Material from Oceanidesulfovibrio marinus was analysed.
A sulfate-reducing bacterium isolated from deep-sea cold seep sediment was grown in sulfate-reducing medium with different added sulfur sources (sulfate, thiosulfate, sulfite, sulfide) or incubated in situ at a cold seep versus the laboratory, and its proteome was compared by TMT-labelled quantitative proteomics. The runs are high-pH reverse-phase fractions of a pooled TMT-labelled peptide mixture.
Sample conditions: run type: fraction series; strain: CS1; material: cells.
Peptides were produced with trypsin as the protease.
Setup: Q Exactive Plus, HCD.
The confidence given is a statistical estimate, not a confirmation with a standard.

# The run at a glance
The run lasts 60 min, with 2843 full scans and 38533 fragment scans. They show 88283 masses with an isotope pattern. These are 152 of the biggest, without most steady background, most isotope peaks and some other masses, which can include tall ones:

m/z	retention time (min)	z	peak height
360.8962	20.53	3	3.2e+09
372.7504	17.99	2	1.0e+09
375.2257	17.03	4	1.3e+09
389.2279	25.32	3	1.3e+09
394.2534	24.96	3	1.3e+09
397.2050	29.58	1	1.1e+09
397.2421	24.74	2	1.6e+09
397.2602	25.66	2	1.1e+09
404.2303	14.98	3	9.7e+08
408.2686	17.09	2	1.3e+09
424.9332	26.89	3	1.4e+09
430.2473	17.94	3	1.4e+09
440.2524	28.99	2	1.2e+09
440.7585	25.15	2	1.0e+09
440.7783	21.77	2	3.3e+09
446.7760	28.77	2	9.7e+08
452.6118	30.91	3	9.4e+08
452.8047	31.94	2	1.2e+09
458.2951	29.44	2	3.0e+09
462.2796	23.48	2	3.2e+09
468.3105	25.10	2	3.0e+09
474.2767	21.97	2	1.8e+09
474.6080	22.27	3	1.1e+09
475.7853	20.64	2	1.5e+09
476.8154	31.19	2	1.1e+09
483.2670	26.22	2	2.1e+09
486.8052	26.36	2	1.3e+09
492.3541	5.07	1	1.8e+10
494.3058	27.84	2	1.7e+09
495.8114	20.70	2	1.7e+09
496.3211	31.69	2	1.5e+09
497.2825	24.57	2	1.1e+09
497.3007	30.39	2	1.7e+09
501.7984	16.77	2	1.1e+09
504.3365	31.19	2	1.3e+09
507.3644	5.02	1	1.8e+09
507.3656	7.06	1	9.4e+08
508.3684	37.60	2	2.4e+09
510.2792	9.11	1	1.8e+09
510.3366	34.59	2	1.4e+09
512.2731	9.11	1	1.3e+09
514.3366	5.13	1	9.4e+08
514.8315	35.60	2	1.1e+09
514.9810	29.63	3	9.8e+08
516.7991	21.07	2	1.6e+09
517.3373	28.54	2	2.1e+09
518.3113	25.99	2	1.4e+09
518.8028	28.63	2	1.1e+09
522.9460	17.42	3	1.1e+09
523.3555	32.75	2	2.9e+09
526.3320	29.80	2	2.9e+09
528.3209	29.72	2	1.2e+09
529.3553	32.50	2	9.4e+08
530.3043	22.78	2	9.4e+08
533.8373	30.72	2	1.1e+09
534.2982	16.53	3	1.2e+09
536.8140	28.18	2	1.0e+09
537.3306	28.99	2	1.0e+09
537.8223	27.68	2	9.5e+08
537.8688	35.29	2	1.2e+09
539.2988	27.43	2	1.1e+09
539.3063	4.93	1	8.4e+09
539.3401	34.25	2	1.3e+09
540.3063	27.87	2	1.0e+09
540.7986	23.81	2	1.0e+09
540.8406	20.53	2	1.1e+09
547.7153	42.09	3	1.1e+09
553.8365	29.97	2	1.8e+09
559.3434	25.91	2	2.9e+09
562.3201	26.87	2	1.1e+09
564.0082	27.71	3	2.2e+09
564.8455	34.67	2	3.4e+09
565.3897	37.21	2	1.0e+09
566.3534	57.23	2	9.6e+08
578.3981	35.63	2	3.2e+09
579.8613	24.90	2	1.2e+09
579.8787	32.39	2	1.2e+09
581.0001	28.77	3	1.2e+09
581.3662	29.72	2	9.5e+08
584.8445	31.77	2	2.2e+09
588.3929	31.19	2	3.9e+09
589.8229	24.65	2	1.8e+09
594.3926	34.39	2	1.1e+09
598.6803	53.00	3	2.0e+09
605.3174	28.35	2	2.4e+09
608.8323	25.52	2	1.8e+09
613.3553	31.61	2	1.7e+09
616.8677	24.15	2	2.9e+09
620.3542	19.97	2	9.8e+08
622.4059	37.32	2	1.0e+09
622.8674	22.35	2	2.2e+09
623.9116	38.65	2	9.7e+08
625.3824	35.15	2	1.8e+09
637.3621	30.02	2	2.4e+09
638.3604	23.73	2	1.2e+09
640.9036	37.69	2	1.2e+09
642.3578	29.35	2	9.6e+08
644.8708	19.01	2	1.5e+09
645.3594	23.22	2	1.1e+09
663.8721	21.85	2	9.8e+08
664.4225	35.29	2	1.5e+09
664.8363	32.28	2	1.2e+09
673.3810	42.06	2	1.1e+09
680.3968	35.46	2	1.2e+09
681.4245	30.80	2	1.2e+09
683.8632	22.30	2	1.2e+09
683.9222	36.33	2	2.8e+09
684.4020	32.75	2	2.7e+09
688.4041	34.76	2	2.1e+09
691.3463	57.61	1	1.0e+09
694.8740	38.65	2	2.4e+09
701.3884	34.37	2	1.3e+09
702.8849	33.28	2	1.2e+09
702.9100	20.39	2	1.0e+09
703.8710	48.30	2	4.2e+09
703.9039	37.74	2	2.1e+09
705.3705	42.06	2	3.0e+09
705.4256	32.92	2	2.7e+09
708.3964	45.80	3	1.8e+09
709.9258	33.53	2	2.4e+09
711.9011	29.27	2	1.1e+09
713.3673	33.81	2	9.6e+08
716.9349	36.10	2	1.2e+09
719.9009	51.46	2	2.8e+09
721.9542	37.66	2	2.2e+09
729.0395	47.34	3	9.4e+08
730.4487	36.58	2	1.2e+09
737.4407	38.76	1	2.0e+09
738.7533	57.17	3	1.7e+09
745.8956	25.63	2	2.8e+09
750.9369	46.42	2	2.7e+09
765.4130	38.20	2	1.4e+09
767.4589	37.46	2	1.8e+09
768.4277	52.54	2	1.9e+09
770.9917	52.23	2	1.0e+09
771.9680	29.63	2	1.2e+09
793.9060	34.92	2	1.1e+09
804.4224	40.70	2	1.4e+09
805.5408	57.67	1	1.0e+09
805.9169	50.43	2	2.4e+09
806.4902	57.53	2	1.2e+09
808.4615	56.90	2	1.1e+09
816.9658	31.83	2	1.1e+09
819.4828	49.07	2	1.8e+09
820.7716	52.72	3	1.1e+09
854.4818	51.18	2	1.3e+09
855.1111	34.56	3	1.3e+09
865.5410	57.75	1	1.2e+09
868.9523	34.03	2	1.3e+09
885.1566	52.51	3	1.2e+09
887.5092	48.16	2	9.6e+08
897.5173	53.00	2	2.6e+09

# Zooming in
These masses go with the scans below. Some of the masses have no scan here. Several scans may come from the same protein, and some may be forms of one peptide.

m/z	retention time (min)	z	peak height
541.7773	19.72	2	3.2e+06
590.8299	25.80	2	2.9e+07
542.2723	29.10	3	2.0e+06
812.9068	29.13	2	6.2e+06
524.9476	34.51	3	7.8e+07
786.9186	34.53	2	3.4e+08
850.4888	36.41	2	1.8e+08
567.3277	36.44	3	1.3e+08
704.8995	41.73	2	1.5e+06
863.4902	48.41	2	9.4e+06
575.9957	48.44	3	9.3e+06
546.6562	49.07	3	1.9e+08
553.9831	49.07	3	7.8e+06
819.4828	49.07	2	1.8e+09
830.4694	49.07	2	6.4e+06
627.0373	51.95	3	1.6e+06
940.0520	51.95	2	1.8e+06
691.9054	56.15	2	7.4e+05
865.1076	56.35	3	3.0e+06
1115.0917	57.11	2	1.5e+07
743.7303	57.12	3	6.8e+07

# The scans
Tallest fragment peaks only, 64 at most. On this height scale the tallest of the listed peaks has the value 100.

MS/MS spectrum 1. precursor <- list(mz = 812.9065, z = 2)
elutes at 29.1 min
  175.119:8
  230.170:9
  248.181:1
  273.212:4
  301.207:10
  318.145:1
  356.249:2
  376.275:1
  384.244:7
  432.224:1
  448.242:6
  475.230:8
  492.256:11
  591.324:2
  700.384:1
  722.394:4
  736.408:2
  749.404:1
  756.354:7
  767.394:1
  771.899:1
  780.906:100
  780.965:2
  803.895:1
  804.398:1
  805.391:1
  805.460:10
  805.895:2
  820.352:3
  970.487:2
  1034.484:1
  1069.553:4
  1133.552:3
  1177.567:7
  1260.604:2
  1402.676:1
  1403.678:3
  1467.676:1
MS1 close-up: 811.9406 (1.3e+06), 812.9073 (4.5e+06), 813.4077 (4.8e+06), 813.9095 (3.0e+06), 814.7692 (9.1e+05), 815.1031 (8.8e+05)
First choice: (+229.16)-AM(+15.99)PC(+57.02)DTLVPGYR, 0.99
From: Alpha-1,4 glucan phosphorylase (DQK91_00720, A0A6P1ZKK9)
Fragment matches: y1 = 175.12, tag ion = 230.17, a1 = 273.21, b1 = 301.21, internal-PGY = 318.15, b2-CH4SO = 384.24, b2 = 448.24, y4-NH3 = 475.23, y4 = 492.26, y5 = 591.32, b5-CH4SO = 756.35, parent-CH4SO²⁺ = 780.91, parent-H2O²⁺ = 803.90, parent-NH3²⁺ = 804.40, y7 = 805.46, b5 = 820.35, b7-CH4SO = 970.49, b7 = 1034.48, b8-CH4SO = 1069.55, b8 = 1133.55, y10 = 1177.57, y11-CH4SO = 1260.60

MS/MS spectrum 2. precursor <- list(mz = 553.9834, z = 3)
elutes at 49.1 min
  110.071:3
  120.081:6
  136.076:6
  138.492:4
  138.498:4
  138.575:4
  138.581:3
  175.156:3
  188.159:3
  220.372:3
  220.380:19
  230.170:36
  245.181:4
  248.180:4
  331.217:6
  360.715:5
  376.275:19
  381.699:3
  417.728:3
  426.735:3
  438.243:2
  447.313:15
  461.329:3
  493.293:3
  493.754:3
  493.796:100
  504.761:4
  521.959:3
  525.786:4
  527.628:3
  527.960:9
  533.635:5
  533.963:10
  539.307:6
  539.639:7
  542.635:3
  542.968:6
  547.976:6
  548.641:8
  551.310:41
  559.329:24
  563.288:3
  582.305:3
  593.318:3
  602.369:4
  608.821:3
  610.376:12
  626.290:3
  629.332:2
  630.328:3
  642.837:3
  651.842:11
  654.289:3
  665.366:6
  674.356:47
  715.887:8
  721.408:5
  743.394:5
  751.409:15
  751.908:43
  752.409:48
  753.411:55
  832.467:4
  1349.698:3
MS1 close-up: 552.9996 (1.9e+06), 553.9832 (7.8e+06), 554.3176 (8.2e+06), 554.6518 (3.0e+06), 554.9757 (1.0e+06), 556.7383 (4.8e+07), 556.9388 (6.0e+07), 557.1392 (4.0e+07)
First choice: not identified

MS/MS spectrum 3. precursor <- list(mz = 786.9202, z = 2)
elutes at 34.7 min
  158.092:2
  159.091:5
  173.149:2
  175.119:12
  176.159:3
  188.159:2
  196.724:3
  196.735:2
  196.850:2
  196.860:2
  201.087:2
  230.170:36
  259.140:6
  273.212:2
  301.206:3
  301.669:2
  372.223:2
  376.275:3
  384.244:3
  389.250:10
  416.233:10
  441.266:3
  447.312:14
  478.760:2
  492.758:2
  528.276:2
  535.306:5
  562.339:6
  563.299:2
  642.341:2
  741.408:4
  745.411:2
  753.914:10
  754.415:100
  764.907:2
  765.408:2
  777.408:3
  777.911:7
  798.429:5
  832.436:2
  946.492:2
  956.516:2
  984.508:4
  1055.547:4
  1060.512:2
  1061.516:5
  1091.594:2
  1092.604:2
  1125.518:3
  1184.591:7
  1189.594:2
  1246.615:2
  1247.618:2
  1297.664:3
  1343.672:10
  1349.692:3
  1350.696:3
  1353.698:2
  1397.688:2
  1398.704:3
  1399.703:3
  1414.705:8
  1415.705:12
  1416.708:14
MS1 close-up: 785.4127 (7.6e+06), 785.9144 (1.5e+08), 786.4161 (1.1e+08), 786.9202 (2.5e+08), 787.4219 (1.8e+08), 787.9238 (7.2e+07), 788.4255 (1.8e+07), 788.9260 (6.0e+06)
First choice: (+229.16)-PGGGGSVGWAELTR, 0.99
From: Tripartite tricarboxylate transporter substrate binding protein (DQK91_02530, A0A6P1ZLY3)
Fragment matches: y1-NH3 = 158.09, immonium W = 159.09, y1 = 175.12, tag ion = 230.17, y2-NH3 = 259.14, y3-NH3 = 372.22, b2 = 384.24, y3 = 389.25, b3 = 441.27, b6 = 642.34, b7 = 741.41, parent-H2O²⁺ = 777.91, b8 = 798.43, y7 = 832.44, a9 = 956.52, b9 = 984.51, b10 = 1055.55, b11 = 1184.59, y12 = 1189.59, y13 = 1246.62, y13 iso1 = 1247.62, b12 = 1297.66

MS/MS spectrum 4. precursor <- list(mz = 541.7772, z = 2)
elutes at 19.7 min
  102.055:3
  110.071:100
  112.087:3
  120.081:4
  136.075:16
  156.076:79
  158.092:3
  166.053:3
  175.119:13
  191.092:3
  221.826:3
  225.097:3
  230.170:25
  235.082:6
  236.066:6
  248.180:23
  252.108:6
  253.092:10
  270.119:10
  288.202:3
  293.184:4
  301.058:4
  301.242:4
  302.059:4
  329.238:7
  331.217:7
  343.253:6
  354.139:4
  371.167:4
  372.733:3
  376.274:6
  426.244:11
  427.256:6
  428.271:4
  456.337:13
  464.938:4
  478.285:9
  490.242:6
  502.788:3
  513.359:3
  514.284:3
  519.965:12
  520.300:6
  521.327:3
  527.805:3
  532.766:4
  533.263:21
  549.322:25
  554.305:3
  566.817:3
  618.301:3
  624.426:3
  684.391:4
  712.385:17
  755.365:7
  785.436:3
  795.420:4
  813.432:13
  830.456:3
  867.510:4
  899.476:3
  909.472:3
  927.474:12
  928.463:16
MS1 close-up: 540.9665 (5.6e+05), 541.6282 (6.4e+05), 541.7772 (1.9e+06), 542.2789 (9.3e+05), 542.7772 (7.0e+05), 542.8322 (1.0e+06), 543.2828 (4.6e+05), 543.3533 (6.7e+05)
First choice: (+229.16)-TFAYTNH, 0.99
From: Alpha-1,4 glucan phosphorylase (DQK91_00720, A0A6P1ZKK9)
Fragment matches: immonium H = 110.07, immonium F = 120.08, immonium Y = 136.08, y1 = 156.08, tag ion = 230.17, y2-H2O = 252.11, y2-NH3 = 253.09, y2 = 270.12, b1 = 331.22, y3-NH3 = 354.14, y3 = 371.17, b2 = 478.29, a3 = 521.33, parent-H2O²⁺ = 532.77, parent-NH3²⁺ = 533.26, b3 = 549.32, a4 = 684.39, b4 = 712.39, a5 = 785.44, b5-H2O = 795.42, b5 = 813.43, a6 = 899.48, b6-H2O = 909.47, b6 = 927.47

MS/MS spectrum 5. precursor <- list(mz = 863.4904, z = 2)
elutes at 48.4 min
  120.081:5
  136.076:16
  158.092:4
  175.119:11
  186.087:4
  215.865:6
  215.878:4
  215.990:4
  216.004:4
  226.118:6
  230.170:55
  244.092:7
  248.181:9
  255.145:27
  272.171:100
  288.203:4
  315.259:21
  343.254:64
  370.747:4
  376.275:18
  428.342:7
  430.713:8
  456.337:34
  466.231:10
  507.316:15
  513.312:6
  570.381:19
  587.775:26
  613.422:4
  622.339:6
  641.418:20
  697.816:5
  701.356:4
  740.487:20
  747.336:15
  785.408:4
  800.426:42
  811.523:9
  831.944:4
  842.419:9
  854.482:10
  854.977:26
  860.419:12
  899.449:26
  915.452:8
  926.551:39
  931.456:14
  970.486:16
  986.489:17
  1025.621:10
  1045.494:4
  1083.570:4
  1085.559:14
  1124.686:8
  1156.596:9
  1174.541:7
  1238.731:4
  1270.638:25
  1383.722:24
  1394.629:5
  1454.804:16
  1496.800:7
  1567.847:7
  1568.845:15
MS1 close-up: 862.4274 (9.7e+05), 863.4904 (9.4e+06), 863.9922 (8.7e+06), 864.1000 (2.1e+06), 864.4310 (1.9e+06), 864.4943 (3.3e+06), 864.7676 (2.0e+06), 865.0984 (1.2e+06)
First choice: (+229.16)-LINAVADVVNSEPR, 0.99
From: Alpha-1,4 glucan phosphorylase (DQK91_00720, A0A6P1ZKK9)
Fragment matches: y1-NH3 = 158.09, y1 = 175.12, internal-NA = 186.09, tag ion = 230.17, y2-NH3 = 255.15, y2 = 272.17, a1 = 315.26, b1 = 343.25, a2 = 428.34, b2 = 456.34, b3 = 570.38, a4 = 613.42, b4 = 641.42, y6 = 701.36, b5 = 740.49, y7 = 800.43, b6 = 811.52, parent-H2O²⁺ = 854.48, parent-NH3²⁺ = 854.98, y8 = 915.45, b7 = 926.55, y9 = 986.49, b8 = 1025.62, y10 = 1085.56, b9 = 1124.69, y11 = 1156.60, b10 = 1238.73, y12 = 1270.64, y13 = 1383.72, b12 = 1454.80

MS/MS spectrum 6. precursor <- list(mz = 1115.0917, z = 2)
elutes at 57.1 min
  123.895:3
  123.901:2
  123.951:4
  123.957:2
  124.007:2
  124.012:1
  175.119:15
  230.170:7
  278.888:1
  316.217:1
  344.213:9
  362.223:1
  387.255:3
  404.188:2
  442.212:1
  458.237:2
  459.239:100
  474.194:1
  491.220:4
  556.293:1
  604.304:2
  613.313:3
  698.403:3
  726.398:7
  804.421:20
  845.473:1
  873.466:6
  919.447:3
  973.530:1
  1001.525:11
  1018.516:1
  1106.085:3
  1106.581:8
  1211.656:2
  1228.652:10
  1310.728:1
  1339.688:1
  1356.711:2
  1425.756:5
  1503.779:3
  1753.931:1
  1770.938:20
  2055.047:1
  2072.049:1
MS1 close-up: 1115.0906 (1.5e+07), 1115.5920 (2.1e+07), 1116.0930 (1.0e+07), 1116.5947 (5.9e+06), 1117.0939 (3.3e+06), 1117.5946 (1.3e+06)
First choice: (+229.16)-NDPGLFQPLVDSLLSGGDR, 0.99
From: Alpha-1,4 glucan phosphorylase (DQK91_00720, A0A6P1ZKK9)
Fragment matches: y1 = 175.12, tag ion = 230.17, a1 = 316.22, b1 = 344.21, y4 = 404.19, b2-NH3 = 442.21, b2 = 459.24, y5-NH3 = 474.19, y5 = 491.22, b3 = 556.29, y6 = 604.30, b4 = 613.31, a5 = 698.40, b5 = 726.40, y8 = 804.42, a6 = 845.47, b6 = 873.47, y9 = 919.45, a7 = 973.53, b7 = 1001.53, y10 = 1018.52, parent-H2O²⁺ = 1106.09, parent-NH3²⁺ = 1106.58, b9 = 1211.66, y12 = 1228.65, b10 = 1310.73, y13-NH3 = 1339.69, y13 = 1356.71, b11 = 1425.76, y14 = 1503.78, y17 = 1770.94, b18 = 2055.05

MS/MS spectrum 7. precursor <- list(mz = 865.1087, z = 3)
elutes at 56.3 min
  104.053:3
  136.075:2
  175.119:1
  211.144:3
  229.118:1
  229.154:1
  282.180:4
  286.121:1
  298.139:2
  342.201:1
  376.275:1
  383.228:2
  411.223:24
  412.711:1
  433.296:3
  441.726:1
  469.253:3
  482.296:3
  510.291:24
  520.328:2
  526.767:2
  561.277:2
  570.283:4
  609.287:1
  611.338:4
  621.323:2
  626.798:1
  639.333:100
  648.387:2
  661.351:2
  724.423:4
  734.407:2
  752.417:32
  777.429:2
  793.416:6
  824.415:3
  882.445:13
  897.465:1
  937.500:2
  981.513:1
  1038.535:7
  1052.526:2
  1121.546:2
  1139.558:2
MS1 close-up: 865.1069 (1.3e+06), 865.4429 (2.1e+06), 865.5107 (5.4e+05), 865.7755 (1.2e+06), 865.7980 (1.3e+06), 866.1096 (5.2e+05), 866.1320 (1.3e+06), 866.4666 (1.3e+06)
First choice: (+229.16)-LASC(+57.02)YLDSMATLGVPGYGYGIR, 0.90
From: Alpha-1,4 glucan phosphorylase (DQK91_00720, A0A6P1ZKK9)
Fragment matches: immonium M = 104.05, immonium Y = 136.08, y1 = 175.12, y8²⁺ = 441.73, b4 = 661.35, b5 = 824.42, y8 = 882.45, b6 = 937.50, y9 = 981.51, y10 = 1038.54, b7 = 1052.53, b8-H2O = 1121.55, b8 = 1139.56

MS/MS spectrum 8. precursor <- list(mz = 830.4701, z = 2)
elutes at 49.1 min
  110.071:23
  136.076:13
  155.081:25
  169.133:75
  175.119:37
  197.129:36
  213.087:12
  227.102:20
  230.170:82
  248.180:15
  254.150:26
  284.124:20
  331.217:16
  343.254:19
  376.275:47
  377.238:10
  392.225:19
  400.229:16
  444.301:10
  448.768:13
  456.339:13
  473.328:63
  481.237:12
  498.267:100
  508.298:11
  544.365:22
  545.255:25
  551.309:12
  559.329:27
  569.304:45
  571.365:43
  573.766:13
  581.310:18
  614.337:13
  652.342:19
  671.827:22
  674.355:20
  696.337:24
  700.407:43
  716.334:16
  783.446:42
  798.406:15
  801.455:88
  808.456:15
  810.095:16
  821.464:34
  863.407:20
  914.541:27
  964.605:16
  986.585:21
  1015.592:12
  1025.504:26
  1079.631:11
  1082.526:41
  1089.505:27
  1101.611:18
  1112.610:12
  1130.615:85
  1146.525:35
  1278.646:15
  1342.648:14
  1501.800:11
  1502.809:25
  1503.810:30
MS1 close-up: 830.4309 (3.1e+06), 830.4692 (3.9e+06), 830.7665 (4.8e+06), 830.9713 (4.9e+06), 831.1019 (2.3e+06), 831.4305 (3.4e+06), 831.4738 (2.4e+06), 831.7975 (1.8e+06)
First choice: (+229.16)-TLDDLIQYAK(+229.16) + a sodium ion in place of a proton (+21.982 Da) (site open), 0.35
From: Tripartite tricarboxylate transporter substrate binding protein (DQK91_02530, A0A6P1ZLY3), if the peptide is right
Fragment matches: immonium Y = 136.08, tag ion = 230.17, b1 = 331.22, y1 = 376.28, b2 = 444.30, y7²⁺ = 551.31, b3 = 559.33, b4 = 696.34, parent-H2O²⁺ = 821.46, y6 = 964.61, y7 = 1101.61

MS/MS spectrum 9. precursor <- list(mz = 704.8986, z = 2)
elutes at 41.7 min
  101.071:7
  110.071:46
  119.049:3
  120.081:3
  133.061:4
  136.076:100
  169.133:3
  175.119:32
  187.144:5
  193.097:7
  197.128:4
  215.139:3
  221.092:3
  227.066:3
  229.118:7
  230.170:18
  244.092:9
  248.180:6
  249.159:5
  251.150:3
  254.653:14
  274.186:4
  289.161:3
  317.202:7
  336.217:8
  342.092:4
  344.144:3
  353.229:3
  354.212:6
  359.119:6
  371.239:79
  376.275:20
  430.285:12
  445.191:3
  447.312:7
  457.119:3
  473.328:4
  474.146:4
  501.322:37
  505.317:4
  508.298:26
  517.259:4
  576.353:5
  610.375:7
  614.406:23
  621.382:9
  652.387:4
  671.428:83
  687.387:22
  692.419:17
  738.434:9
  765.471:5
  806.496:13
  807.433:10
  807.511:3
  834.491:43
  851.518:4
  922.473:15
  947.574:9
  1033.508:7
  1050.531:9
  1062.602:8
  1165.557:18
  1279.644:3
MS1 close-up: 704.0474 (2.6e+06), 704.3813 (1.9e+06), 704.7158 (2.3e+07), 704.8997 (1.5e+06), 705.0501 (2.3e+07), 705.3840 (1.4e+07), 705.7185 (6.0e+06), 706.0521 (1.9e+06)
First choice: TLDDLIQYAK(+229.16), 0.99
From: Tripartite tricarboxylate transporter substrate binding protein (DQK91_02530, A0A6P1ZLY3)
Fragment matches: immonium Q = 101.07, immonium Y = 136.08, a2 = 187.14, b2-H2O = 197.13, b2 = 215.14, tag ion = 230.17, internal-LDD = 344.14, y1 = 376.28, y2-NH3 = 430.29, b4 = 445.19, y2 = 447.31, y3 = 610.38, y4 = 738.43, y5-NH3 = 834.49, y5 = 851.52, y6-NH3 = 947.57, y7-NH3 = 1062.60

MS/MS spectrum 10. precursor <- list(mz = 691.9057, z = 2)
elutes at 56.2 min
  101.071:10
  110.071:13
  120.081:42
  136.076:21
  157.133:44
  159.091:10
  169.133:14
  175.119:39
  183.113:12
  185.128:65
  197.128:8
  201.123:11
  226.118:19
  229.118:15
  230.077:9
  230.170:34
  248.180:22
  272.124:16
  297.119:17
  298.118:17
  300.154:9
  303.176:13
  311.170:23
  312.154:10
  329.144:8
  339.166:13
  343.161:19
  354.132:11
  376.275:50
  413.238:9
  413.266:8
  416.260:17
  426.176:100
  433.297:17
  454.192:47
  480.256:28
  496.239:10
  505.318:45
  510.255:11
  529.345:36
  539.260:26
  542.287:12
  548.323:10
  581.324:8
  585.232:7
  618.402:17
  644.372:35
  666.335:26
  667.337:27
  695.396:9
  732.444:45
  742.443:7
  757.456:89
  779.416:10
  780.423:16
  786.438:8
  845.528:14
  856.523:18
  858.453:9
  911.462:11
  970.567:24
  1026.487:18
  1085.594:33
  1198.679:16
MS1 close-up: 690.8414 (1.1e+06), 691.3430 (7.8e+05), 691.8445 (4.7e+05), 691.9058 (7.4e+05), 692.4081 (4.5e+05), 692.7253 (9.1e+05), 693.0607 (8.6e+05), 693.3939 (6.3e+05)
First choice: LALDNVLDILQR, 0.99
From: HAMP domain-containing protein (E8L03_09115, A0ABX6NFK4)
Fragment matches: immonium Q = 101.07, a2 = 157.13, y1 = 175.12, b2 = 185.13, internal-ALD = 300.15, y2 = 303.18, internal-DNV = 329.14, internal-LDN = 343.16, b4 = 413.24, y3 = 416.26, b5-NH3 = 510.26, y4 = 529.35, y5 = 644.37, y6 = 757.46, y7 = 856.52, y8 = 970.57, y9 = 1085.59, y10 = 1198.68

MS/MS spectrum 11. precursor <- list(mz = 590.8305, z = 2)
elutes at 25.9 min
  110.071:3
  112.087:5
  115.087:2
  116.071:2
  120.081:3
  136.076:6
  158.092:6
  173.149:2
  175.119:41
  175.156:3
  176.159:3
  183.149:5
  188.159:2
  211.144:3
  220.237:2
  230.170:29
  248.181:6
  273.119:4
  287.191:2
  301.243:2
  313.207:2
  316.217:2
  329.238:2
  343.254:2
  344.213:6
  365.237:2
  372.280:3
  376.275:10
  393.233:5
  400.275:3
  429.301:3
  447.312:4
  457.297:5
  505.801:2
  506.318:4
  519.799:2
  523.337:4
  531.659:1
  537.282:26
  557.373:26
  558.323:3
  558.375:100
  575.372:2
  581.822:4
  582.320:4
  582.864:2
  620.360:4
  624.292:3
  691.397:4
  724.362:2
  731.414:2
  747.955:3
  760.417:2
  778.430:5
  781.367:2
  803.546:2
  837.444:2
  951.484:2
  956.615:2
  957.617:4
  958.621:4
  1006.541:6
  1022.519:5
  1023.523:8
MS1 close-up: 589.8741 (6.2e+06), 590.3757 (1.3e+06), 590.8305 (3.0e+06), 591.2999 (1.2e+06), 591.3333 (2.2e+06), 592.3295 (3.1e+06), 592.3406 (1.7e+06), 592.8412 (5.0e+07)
First choice: (+229.16)-NLYASIDR, 0.99
From: Tripartite tricarboxylate transporter substrate binding protein (DQK91_02530, A0A6P1ZLY3)
Fragment matches: immonium R-NH3 = 112.09, immonium Y = 136.08, y1-NH3 = 158.09, y1 = 175.12, tag ion = 230.17, y2-NH3 = 273.12, a1 = 316.22, b1 = 344.21, a2 = 429.30, b2 = 457.30, parent-H2O²⁺ = 581.82, parent-NH3²⁺ = 582.32, b3 = 620.36, b4 = 691.40, y6 = 724.36, b5-H2O = 760.42, b5 = 778.43, y7 = 837.44, b7 = 1006.54

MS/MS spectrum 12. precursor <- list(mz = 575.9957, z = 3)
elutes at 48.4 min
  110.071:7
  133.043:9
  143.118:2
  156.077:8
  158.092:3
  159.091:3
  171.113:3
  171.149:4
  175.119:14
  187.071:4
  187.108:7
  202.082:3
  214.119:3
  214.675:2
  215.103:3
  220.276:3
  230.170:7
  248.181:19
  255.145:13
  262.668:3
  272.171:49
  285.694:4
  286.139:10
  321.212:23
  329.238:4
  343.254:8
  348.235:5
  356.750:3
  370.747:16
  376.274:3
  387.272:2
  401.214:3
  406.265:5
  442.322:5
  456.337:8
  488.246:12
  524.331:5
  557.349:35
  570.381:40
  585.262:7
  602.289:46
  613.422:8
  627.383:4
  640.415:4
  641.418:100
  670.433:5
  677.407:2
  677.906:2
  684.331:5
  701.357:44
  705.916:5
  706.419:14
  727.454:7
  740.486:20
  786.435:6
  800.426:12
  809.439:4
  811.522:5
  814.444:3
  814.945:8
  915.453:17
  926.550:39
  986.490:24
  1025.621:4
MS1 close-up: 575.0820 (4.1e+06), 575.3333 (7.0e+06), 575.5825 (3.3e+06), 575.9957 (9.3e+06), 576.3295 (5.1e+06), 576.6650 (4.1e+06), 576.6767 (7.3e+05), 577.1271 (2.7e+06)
The same neutral mass as scan 5, in a different charge state and at about the same time. The peaks in common include that scan's b7, b8, y1, y2, y6, y7, y8 and y9.
First choice: (+229.16)-LINAVADVVNSEPR, 0.99
From: Alpha-1,4 glucan phosphorylase (DQK91_00720, A0A6P1ZKK9)
Fragment matches: internal-AV-CO = 143.12, y1-NH3 = 158.09, internal-AV = 171.11, y1 = 175.12, internal-AD = 187.07, internal-DV-CO = 187.11, internal-NS = 202.08, internal-VN = 214.12, internal-DV = 215.10, tag ion = 230.17, y2-NH3 = 255.15, y2 = 272.17, internal-VAD = 286.14, b1 = 343.25, y3 = 401.21, b2 = 456.34, y4 = 488.25, b3 = 570.38, y5-NH3 = 585.26, y5 = 602.29, a4 = 613.42, b4 = 641.42, y6-NH3 = 684.33, y6 = 701.36, b5 = 740.49, y7 = 800.43, b6 = 811.52, y8 = 915.45, b7 = 926.55, y9 = 986.49, b8 = 1025.62

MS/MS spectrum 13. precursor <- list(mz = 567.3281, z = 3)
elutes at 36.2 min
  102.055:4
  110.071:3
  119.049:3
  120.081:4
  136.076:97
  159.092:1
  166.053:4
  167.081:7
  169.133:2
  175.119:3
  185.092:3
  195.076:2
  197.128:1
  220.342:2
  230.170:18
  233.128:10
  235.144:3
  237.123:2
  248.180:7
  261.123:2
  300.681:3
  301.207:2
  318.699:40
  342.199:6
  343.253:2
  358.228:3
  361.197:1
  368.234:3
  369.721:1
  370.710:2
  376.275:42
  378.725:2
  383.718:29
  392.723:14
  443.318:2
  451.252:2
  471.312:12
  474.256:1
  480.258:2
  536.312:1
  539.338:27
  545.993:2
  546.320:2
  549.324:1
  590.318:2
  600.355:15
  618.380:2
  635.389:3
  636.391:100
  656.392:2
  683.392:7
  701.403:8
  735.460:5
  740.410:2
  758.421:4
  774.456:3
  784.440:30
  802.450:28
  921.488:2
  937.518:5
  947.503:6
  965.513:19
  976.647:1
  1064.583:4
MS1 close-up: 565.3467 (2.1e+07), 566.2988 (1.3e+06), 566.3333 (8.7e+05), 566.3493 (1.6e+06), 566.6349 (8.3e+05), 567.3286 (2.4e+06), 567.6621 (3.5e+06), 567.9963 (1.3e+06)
First choice: (+229.16)-AGIETTYVPYK(+229.16), 0.99
From: Tripartite tricarboxylate transporter substrate binding protein (DQK91_02530, A0A6P1ZLY3)
Fragment matches: immonium E = 102.06, immonium Y = 136.08, internal-VP-CO = 169.13, internal-VP = 197.13, tag ion = 230.17, internal-PY-CO = 233.13, internal-PY = 261.12, b1 = 301.21, y3²⁺ = 318.70, b2 = 358.23, y4²⁺ = 368.23, y1 = 376.28, a3 = 443.32, b3 = 471.31, y2 = 539.34, b4 = 600.36, y3-H2O = 618.38, y3 = 636.39, b5-H2O = 683.39, b5 = 701.40, y4 = 735.46, a6 = 774.46, b6-H2O = 784.44, b6 = 802.45, a7 = 937.52, b7-H2O = 947.50, b7 = 965.51, b8 = 1064.58

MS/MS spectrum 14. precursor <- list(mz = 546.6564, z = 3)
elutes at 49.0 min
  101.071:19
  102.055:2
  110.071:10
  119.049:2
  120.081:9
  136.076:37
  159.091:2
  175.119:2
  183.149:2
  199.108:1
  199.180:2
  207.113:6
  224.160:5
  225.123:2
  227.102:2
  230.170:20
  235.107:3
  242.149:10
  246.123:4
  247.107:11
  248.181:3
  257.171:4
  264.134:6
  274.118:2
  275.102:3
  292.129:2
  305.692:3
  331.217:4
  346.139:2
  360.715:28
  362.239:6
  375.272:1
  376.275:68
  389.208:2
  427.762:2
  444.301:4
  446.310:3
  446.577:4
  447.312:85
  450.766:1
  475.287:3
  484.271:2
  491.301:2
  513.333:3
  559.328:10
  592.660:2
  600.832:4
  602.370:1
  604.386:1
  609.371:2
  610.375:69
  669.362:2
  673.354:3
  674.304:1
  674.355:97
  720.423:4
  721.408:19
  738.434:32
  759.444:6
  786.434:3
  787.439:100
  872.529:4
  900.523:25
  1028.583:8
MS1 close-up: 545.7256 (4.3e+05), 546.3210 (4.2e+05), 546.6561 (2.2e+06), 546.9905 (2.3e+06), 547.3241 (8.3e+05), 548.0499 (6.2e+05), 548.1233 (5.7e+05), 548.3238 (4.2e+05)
Compared with scan 9, this peptide measures about 229.16 Da heavier. The peaks in common include scan 9's y1, y2, y3 and y4. Shifted by that mass: scan 9's b2 to 444.30, b4 to 674.36.
First choice: (+229.16)-TLDDLIQYAK(+229.16), 0.99
From: Tripartite tricarboxylate transporter substrate binding protein (DQK91_02530, A0A6P1ZLY3)
Fragment matches: immonium Q = 101.07, immonium Y = 136.08, internal-YA-CO = 207.11, y2²⁺ = 224.16, tag ion = 230.17, internal-YA = 235.11, internal-IQ = 242.15, internal-QY-CO = 264.13, internal-QY = 292.13, y3²⁺ = 305.69, b1 = 331.22, y1 = 376.28, b2 = 444.30, y2 = 447.31, b3 = 559.33, y3 = 610.38, b4 = 674.36, y4-H2O = 720.42, y4-NH3 = 721.41, y4 = 738.43, a5 = 759.44, b5 = 787.44, a6 = 872.53, b6 = 900.52, b7 = 1028.58

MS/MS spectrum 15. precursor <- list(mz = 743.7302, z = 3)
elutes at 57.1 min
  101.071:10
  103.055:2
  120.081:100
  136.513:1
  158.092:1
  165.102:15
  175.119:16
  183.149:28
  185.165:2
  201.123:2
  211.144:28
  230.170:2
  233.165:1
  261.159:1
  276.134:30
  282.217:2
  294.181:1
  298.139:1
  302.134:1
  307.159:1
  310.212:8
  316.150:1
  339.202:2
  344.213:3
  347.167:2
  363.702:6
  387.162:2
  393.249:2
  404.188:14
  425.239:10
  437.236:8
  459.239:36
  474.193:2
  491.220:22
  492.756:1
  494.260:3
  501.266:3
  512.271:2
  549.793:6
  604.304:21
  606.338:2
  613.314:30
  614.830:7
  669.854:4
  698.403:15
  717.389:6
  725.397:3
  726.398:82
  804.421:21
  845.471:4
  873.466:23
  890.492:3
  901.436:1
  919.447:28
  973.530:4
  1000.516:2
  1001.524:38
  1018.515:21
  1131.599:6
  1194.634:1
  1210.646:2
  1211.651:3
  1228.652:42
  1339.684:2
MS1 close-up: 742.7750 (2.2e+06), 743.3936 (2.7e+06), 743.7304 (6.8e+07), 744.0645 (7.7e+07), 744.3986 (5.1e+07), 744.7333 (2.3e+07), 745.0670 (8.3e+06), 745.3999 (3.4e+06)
Same neutral mass as scan 6, in a different charge state and at about the same time. Recurring here: that scan's y1, y4, y5, y6, y8, y9, y10 and y12.
First choice: (+229.16)-NDPGLFQPLVDSLLSGGDR, 0.99
From: Alpha-1,4 glucan phosphorylase (DQK91_00720, A0A6P1ZKK9)
Fragment matches: immonium Q = 101.07, immonium F = 120.08, y1-NH3 = 158.09, y1 = 175.12, internal-PL-CO = 183.15, internal-SL = 201.12, internal-PL = 211.14, tag ion = 230.17, internal-LF-CO = 233.17, internal-LF = 261.16, internal-FQ = 276.13, internal-DSL-H2O = 298.14, internal-VDS = 302.13, internal-PLV = 310.21, internal-DSL = 316.15, internal-QPL = 339.20, b1 = 344.21, y3 = 347.17, y4-NH3 = 387.16, y4 = 404.19, internal-PLVD = 425.24, b2 = 459.24, y5-NH3 = 474.19, y5 = 491.22, internal-PLVDS = 512.27, y6 = 604.30, b4 = 613.31, y12²⁺ = 614.83, y13-H2O²⁺ = 669.85, a5 = 698.40, y7 = 717.39, b5 = 726.40, y8 = 804.42, a6 = 845.47, b6 = 873.47, y9-H2O = 901.44, y9 = 919.45, a7 = 973.53, b7 = 1001.52, y10 = 1018.52, y11 = 1131.60, b9-NH3 = 1194.63, y12-H2O = 1210.65, b9 = 1211.65, y12 = 1228.65, y13-NH3 = 1339.68

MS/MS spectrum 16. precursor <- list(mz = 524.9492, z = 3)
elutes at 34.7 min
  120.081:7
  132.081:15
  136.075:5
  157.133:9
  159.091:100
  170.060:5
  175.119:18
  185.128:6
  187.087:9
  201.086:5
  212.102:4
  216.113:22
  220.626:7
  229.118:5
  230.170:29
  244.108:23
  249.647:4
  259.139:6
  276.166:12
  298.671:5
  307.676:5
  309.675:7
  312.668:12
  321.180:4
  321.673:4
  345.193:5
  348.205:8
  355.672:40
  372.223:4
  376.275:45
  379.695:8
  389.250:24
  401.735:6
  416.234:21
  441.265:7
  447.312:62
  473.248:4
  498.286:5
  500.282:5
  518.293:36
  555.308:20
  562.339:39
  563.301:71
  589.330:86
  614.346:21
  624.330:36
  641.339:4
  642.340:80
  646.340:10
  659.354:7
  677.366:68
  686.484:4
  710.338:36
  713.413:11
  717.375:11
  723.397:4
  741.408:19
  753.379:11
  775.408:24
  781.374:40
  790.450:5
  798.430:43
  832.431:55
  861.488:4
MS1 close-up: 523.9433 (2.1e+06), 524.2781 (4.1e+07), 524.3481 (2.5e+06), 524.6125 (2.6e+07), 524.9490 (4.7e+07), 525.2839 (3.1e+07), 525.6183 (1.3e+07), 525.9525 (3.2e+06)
The same neutral mass as scan 3, in a different charge state and at about the same time. Shared peaks include scan 3's b3, b6, b7, b8, y1, y3 and y7.
First choice: (+229.16)-PGGGGSVGWAELTR, 0.99
From: Tripartite tricarboxylate transporter substrate binding protein (DQK91_02530, A0A6P1ZLY3)
Fragment matches: immonium W = 159.09, y1 = 175.12, internal-AE = 201.09, internal-GW-CO = 216.11, tag ion = 230.17, internal-GW = 244.11, y2-NH3 = 259.14, y2 = 276.17, y3-NH3 = 372.22, y6-NH3²⁺ = 379.70, y3 = 389.25, b3 = 441.27, b4 = 498.29, y4-H2O = 500.28, y4 = 518.29, b5 = 555.31, y5 = 589.33, a6 = 614.35, b6-H2O = 624.33, b6 = 642.34, a7 = 713.41, b7-H2O = 723.40, b7 = 741.41, y6 = 775.41, b8 = 798.43, y7 = 832.43

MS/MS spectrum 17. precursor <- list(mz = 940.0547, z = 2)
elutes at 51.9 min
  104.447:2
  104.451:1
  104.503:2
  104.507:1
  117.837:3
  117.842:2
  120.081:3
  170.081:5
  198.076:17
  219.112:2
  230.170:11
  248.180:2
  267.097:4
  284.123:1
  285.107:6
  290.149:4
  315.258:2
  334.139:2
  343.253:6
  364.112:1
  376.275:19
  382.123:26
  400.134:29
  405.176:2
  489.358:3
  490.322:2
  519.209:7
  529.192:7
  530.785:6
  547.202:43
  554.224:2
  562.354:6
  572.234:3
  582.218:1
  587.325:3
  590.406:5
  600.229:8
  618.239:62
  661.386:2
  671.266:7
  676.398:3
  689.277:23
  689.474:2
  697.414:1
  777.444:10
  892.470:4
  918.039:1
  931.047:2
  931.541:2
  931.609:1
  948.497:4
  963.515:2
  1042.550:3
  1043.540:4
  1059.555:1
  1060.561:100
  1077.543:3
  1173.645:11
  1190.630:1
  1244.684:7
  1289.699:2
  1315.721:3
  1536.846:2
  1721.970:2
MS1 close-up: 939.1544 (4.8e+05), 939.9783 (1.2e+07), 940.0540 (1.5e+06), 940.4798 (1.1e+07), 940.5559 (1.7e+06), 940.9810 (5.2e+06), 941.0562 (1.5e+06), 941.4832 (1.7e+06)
First choice: (+229.16)-LFGNTADEIVTLK(+229.16), 0.90
From: Alpha-1,4 glucan phosphorylase (DQK91_00720, A0A6P1ZKK9)
Fragment matches: immonium F = 120.08, tag ion = 230.17, a1 = 315.26, b1 = 343.25, y1 = 376.28, y2 = 489.36, b2 = 490.32, y3 = 590.41, b4 = 661.39, y4 = 689.47, parent-H2O²⁺ = 931.05, parent-NH3²⁺ = 931.54, y6 = 931.61, b7 = 948.50, b8 = 1077.54, b9 = 1190.63, b10 = 1289.70, y10-NH3 = 1315.72, y12 = 1536.85

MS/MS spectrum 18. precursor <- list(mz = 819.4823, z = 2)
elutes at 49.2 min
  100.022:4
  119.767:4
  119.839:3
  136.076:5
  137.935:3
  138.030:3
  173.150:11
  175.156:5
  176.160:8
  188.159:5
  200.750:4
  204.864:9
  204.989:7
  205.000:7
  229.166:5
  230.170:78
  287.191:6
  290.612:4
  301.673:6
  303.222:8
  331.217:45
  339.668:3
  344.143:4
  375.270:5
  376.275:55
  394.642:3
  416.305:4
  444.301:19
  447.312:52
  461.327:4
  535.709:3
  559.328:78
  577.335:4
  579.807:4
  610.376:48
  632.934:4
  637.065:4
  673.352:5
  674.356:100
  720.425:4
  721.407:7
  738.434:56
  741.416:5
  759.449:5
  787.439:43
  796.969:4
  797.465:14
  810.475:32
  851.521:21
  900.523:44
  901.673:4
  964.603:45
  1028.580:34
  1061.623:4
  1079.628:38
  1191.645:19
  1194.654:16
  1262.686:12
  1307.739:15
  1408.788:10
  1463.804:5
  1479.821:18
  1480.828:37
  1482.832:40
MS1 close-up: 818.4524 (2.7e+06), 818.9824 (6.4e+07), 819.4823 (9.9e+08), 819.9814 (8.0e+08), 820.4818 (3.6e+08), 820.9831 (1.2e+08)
The same neutral mass as scan 14, at another charge and at about the same time. Shared peaks include scan 14's b4, b5, b6, b7, y1, y2, y3 and y4.
First choice: (+229.16)-TLDDLIQYAK(+229.16), 0.99
From: Tripartite tricarboxylate transporter substrate binding protein (DQK91_02530, A0A6P1ZLY3)
Fragment matches: immonium Y = 136.08, tag ion = 230.17, a1 = 303.22, b1 = 331.22, internal-LDD = 344.14, y1 = 376.28, a2 = 416.31, b2 = 444.30, y2 = 447.31, b3 = 559.33, y3 = 610.38, b4 = 674.36, y4-H2O = 720.43, y4-NH3 = 721.41, y4 = 738.43, a5 = 759.45, b5 = 787.44, parent-H2O²⁺ = 810.48, y5 = 851.52, b6 = 900.52, y6 = 964.60, b7 = 1028.58, y7-H2O = 1061.62, y7 = 1079.63, b8 = 1191.65, y8 = 1194.65, b9 = 1262.69, y9 = 1307.74

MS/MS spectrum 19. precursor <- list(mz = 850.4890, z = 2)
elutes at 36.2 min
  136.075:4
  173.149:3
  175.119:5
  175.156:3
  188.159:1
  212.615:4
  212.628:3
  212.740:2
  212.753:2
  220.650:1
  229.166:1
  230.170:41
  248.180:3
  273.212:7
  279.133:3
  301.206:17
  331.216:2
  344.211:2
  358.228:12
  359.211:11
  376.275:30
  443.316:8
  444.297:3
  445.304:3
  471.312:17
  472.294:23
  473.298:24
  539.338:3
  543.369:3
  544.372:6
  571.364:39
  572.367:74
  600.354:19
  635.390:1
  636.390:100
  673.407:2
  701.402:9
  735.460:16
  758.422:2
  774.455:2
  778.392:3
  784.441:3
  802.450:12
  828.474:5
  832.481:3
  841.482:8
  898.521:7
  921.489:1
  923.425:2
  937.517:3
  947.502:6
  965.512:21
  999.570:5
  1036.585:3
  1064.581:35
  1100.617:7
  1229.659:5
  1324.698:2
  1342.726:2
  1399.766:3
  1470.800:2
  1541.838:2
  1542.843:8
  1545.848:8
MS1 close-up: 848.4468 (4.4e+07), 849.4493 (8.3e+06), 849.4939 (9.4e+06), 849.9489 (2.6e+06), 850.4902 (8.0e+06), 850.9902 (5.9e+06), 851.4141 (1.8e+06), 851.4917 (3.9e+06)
The same neutral mass as scan 13, at another charge and at about the same time. Shared peaks include that scan's b5, b6, b7, b8, y1, y2, y3 and y4.
First choice: (+229.16)-AGIETTYVPYK(+229.16), 0.99
From: Tripartite tricarboxylate transporter substrate binding protein (DQK91_02530, A0A6P1ZLY3)
Fragment matches: immonium Y = 136.08, tag ion = 230.17, a1 = 273.21, b1 = 301.21, b2 = 358.23, y1 = 376.28, a3 = 443.32, b3 = 471.31, y2 = 539.34, b4 = 600.35, y3 = 636.39, a5 = 673.41, b5 = 701.40, y4 = 735.46, a6 = 774.46, b6-H2O = 784.44, b6 = 802.45, parent-H2O²⁺ = 841.48, y5 = 898.52, a7 = 937.52, b7-H2O = 947.50, b7 = 965.51, y6 = 999.57, a8 = 1036.59, b8 = 1064.58, y7 = 1100.62, y8 = 1229.66, b10 = 1324.70, y10 = 1399.77

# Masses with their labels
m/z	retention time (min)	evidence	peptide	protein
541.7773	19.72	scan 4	(+229.16)-TFAYTNH	Alpha-1,4 glucan phosphorylase (A0A6P1ZKK9)
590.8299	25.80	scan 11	(+229.16)-NLYASIDR	Tripartite tricarboxylate transporter substrate binding protein (A0A6P1ZLY3)
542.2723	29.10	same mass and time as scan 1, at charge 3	(+229.16)-AM(+15.99)PC(+57.02)DTLVPGYR	Alpha-1,4 glucan phosphorylase (A0A6P1ZKK9)
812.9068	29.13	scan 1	(+229.16)-AM(+15.99)PC(+57.02)DTLVPGYR	Alpha-1,4 glucan phosphorylase (A0A6P1ZKK9)
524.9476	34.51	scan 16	(+229.16)-PGGGGSVGWAELTR	Tripartite tricarboxylate transporter substrate binding protein (A0A6P1ZLY3)
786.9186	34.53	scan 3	(+229.16)-PGGGGSVGWAELTR	Tripartite tricarboxylate transporter substrate binding protein (A0A6P1ZLY3)
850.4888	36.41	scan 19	(+229.16)-AGIETTYVPYK(+229.16)	Tripartite tricarboxylate transporter substrate binding protein (A0A6P1ZLY3)
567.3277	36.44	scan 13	(+229.16)-AGIETTYVPYK(+229.16)	Tripartite tricarboxylate transporter substrate binding protein (A0A6P1ZLY3)
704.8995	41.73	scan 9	TLDDLIQYAK(+229.16)	Tripartite tricarboxylate transporter substrate binding protein (A0A6P1ZLY3)
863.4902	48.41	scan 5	(+229.16)-LINAVADVVNSEPR	Alpha-1,4 glucan phosphorylase (A0A6P1ZKK9)
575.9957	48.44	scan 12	(+229.16)-LINAVADVVNSEPR	Alpha-1,4 glucan phosphorylase (A0A6P1ZKK9)
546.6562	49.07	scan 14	(+229.16)-TLDDLIQYAK(+229.16)	Tripartite tricarboxylate transporter substrate binding protein (A0A6P1ZLY3)
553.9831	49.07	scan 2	unknown	-
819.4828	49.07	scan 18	(+229.16)-TLDDLIQYAK(+229.16)	Tripartite tricarboxylate transporter substrate binding protein (A0A6P1ZLY3)
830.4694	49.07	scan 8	(+229.16)-TLDDLIQYAK(+229.16), carrying a sodium ion in place of a proton (+21.982 Da) at an undetermined site (only a guess)	Tripartite tricarboxylate transporter substrate binding protein (A0A6P1ZLY3), if the peptide is right
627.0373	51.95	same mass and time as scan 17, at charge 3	(+229.16)-LFGNTADEIVTLK(+229.16)	Alpha-1,4 glucan phosphorylase (A0A6P1ZKK9)
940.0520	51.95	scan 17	(+229.16)-LFGNTADEIVTLK(+229.16)	Alpha-1,4 glucan phosphorylase (A0A6P1ZKK9)
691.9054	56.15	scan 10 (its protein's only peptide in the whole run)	LALDNVLDILQR	HAMP domain-containing protein (A0ABX6NFK4) (rests on one peptide)
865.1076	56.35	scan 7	(+229.16)-LASC(+57.02)YLDSMATLGVPGYGYGIR	Alpha-1,4 glucan phosphorylase (A0A6P1ZKK9)
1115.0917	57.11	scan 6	(+229.16)-NDPGLFQPLVDSLLSGGDR	Alpha-1,4 glucan phosphorylase (A0A6P1ZKK9)
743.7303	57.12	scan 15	(+229.16)-NDPGLFQPLVDSLLSGGDR	Alpha-1,4 glucan phosphorylase (A0A6P1ZKK9)

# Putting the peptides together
- Scans 1, 4, 5, 6, 7, 12, 15 and 17: 6 peptides of Alpha-1,4 glucan phosphorylase (DQK91_00720, A0A6P1ZKK9). These scans cover residues 148-169, 237-248, 377-383, 634-647, 722-734 and 765-783 of its 843 residues.
- Scans 3, 9, 11, 13, 14, 16, 18 and 19: 4 peptides of Tripartite tricarboxylate transporter substrate binding protein (DQK91_02530, A0A6P1ZLY3). These scans cover residues 68-81, 137-146, 174-184 and 241-248 of its 316 residues. Scan 8 may belong here too.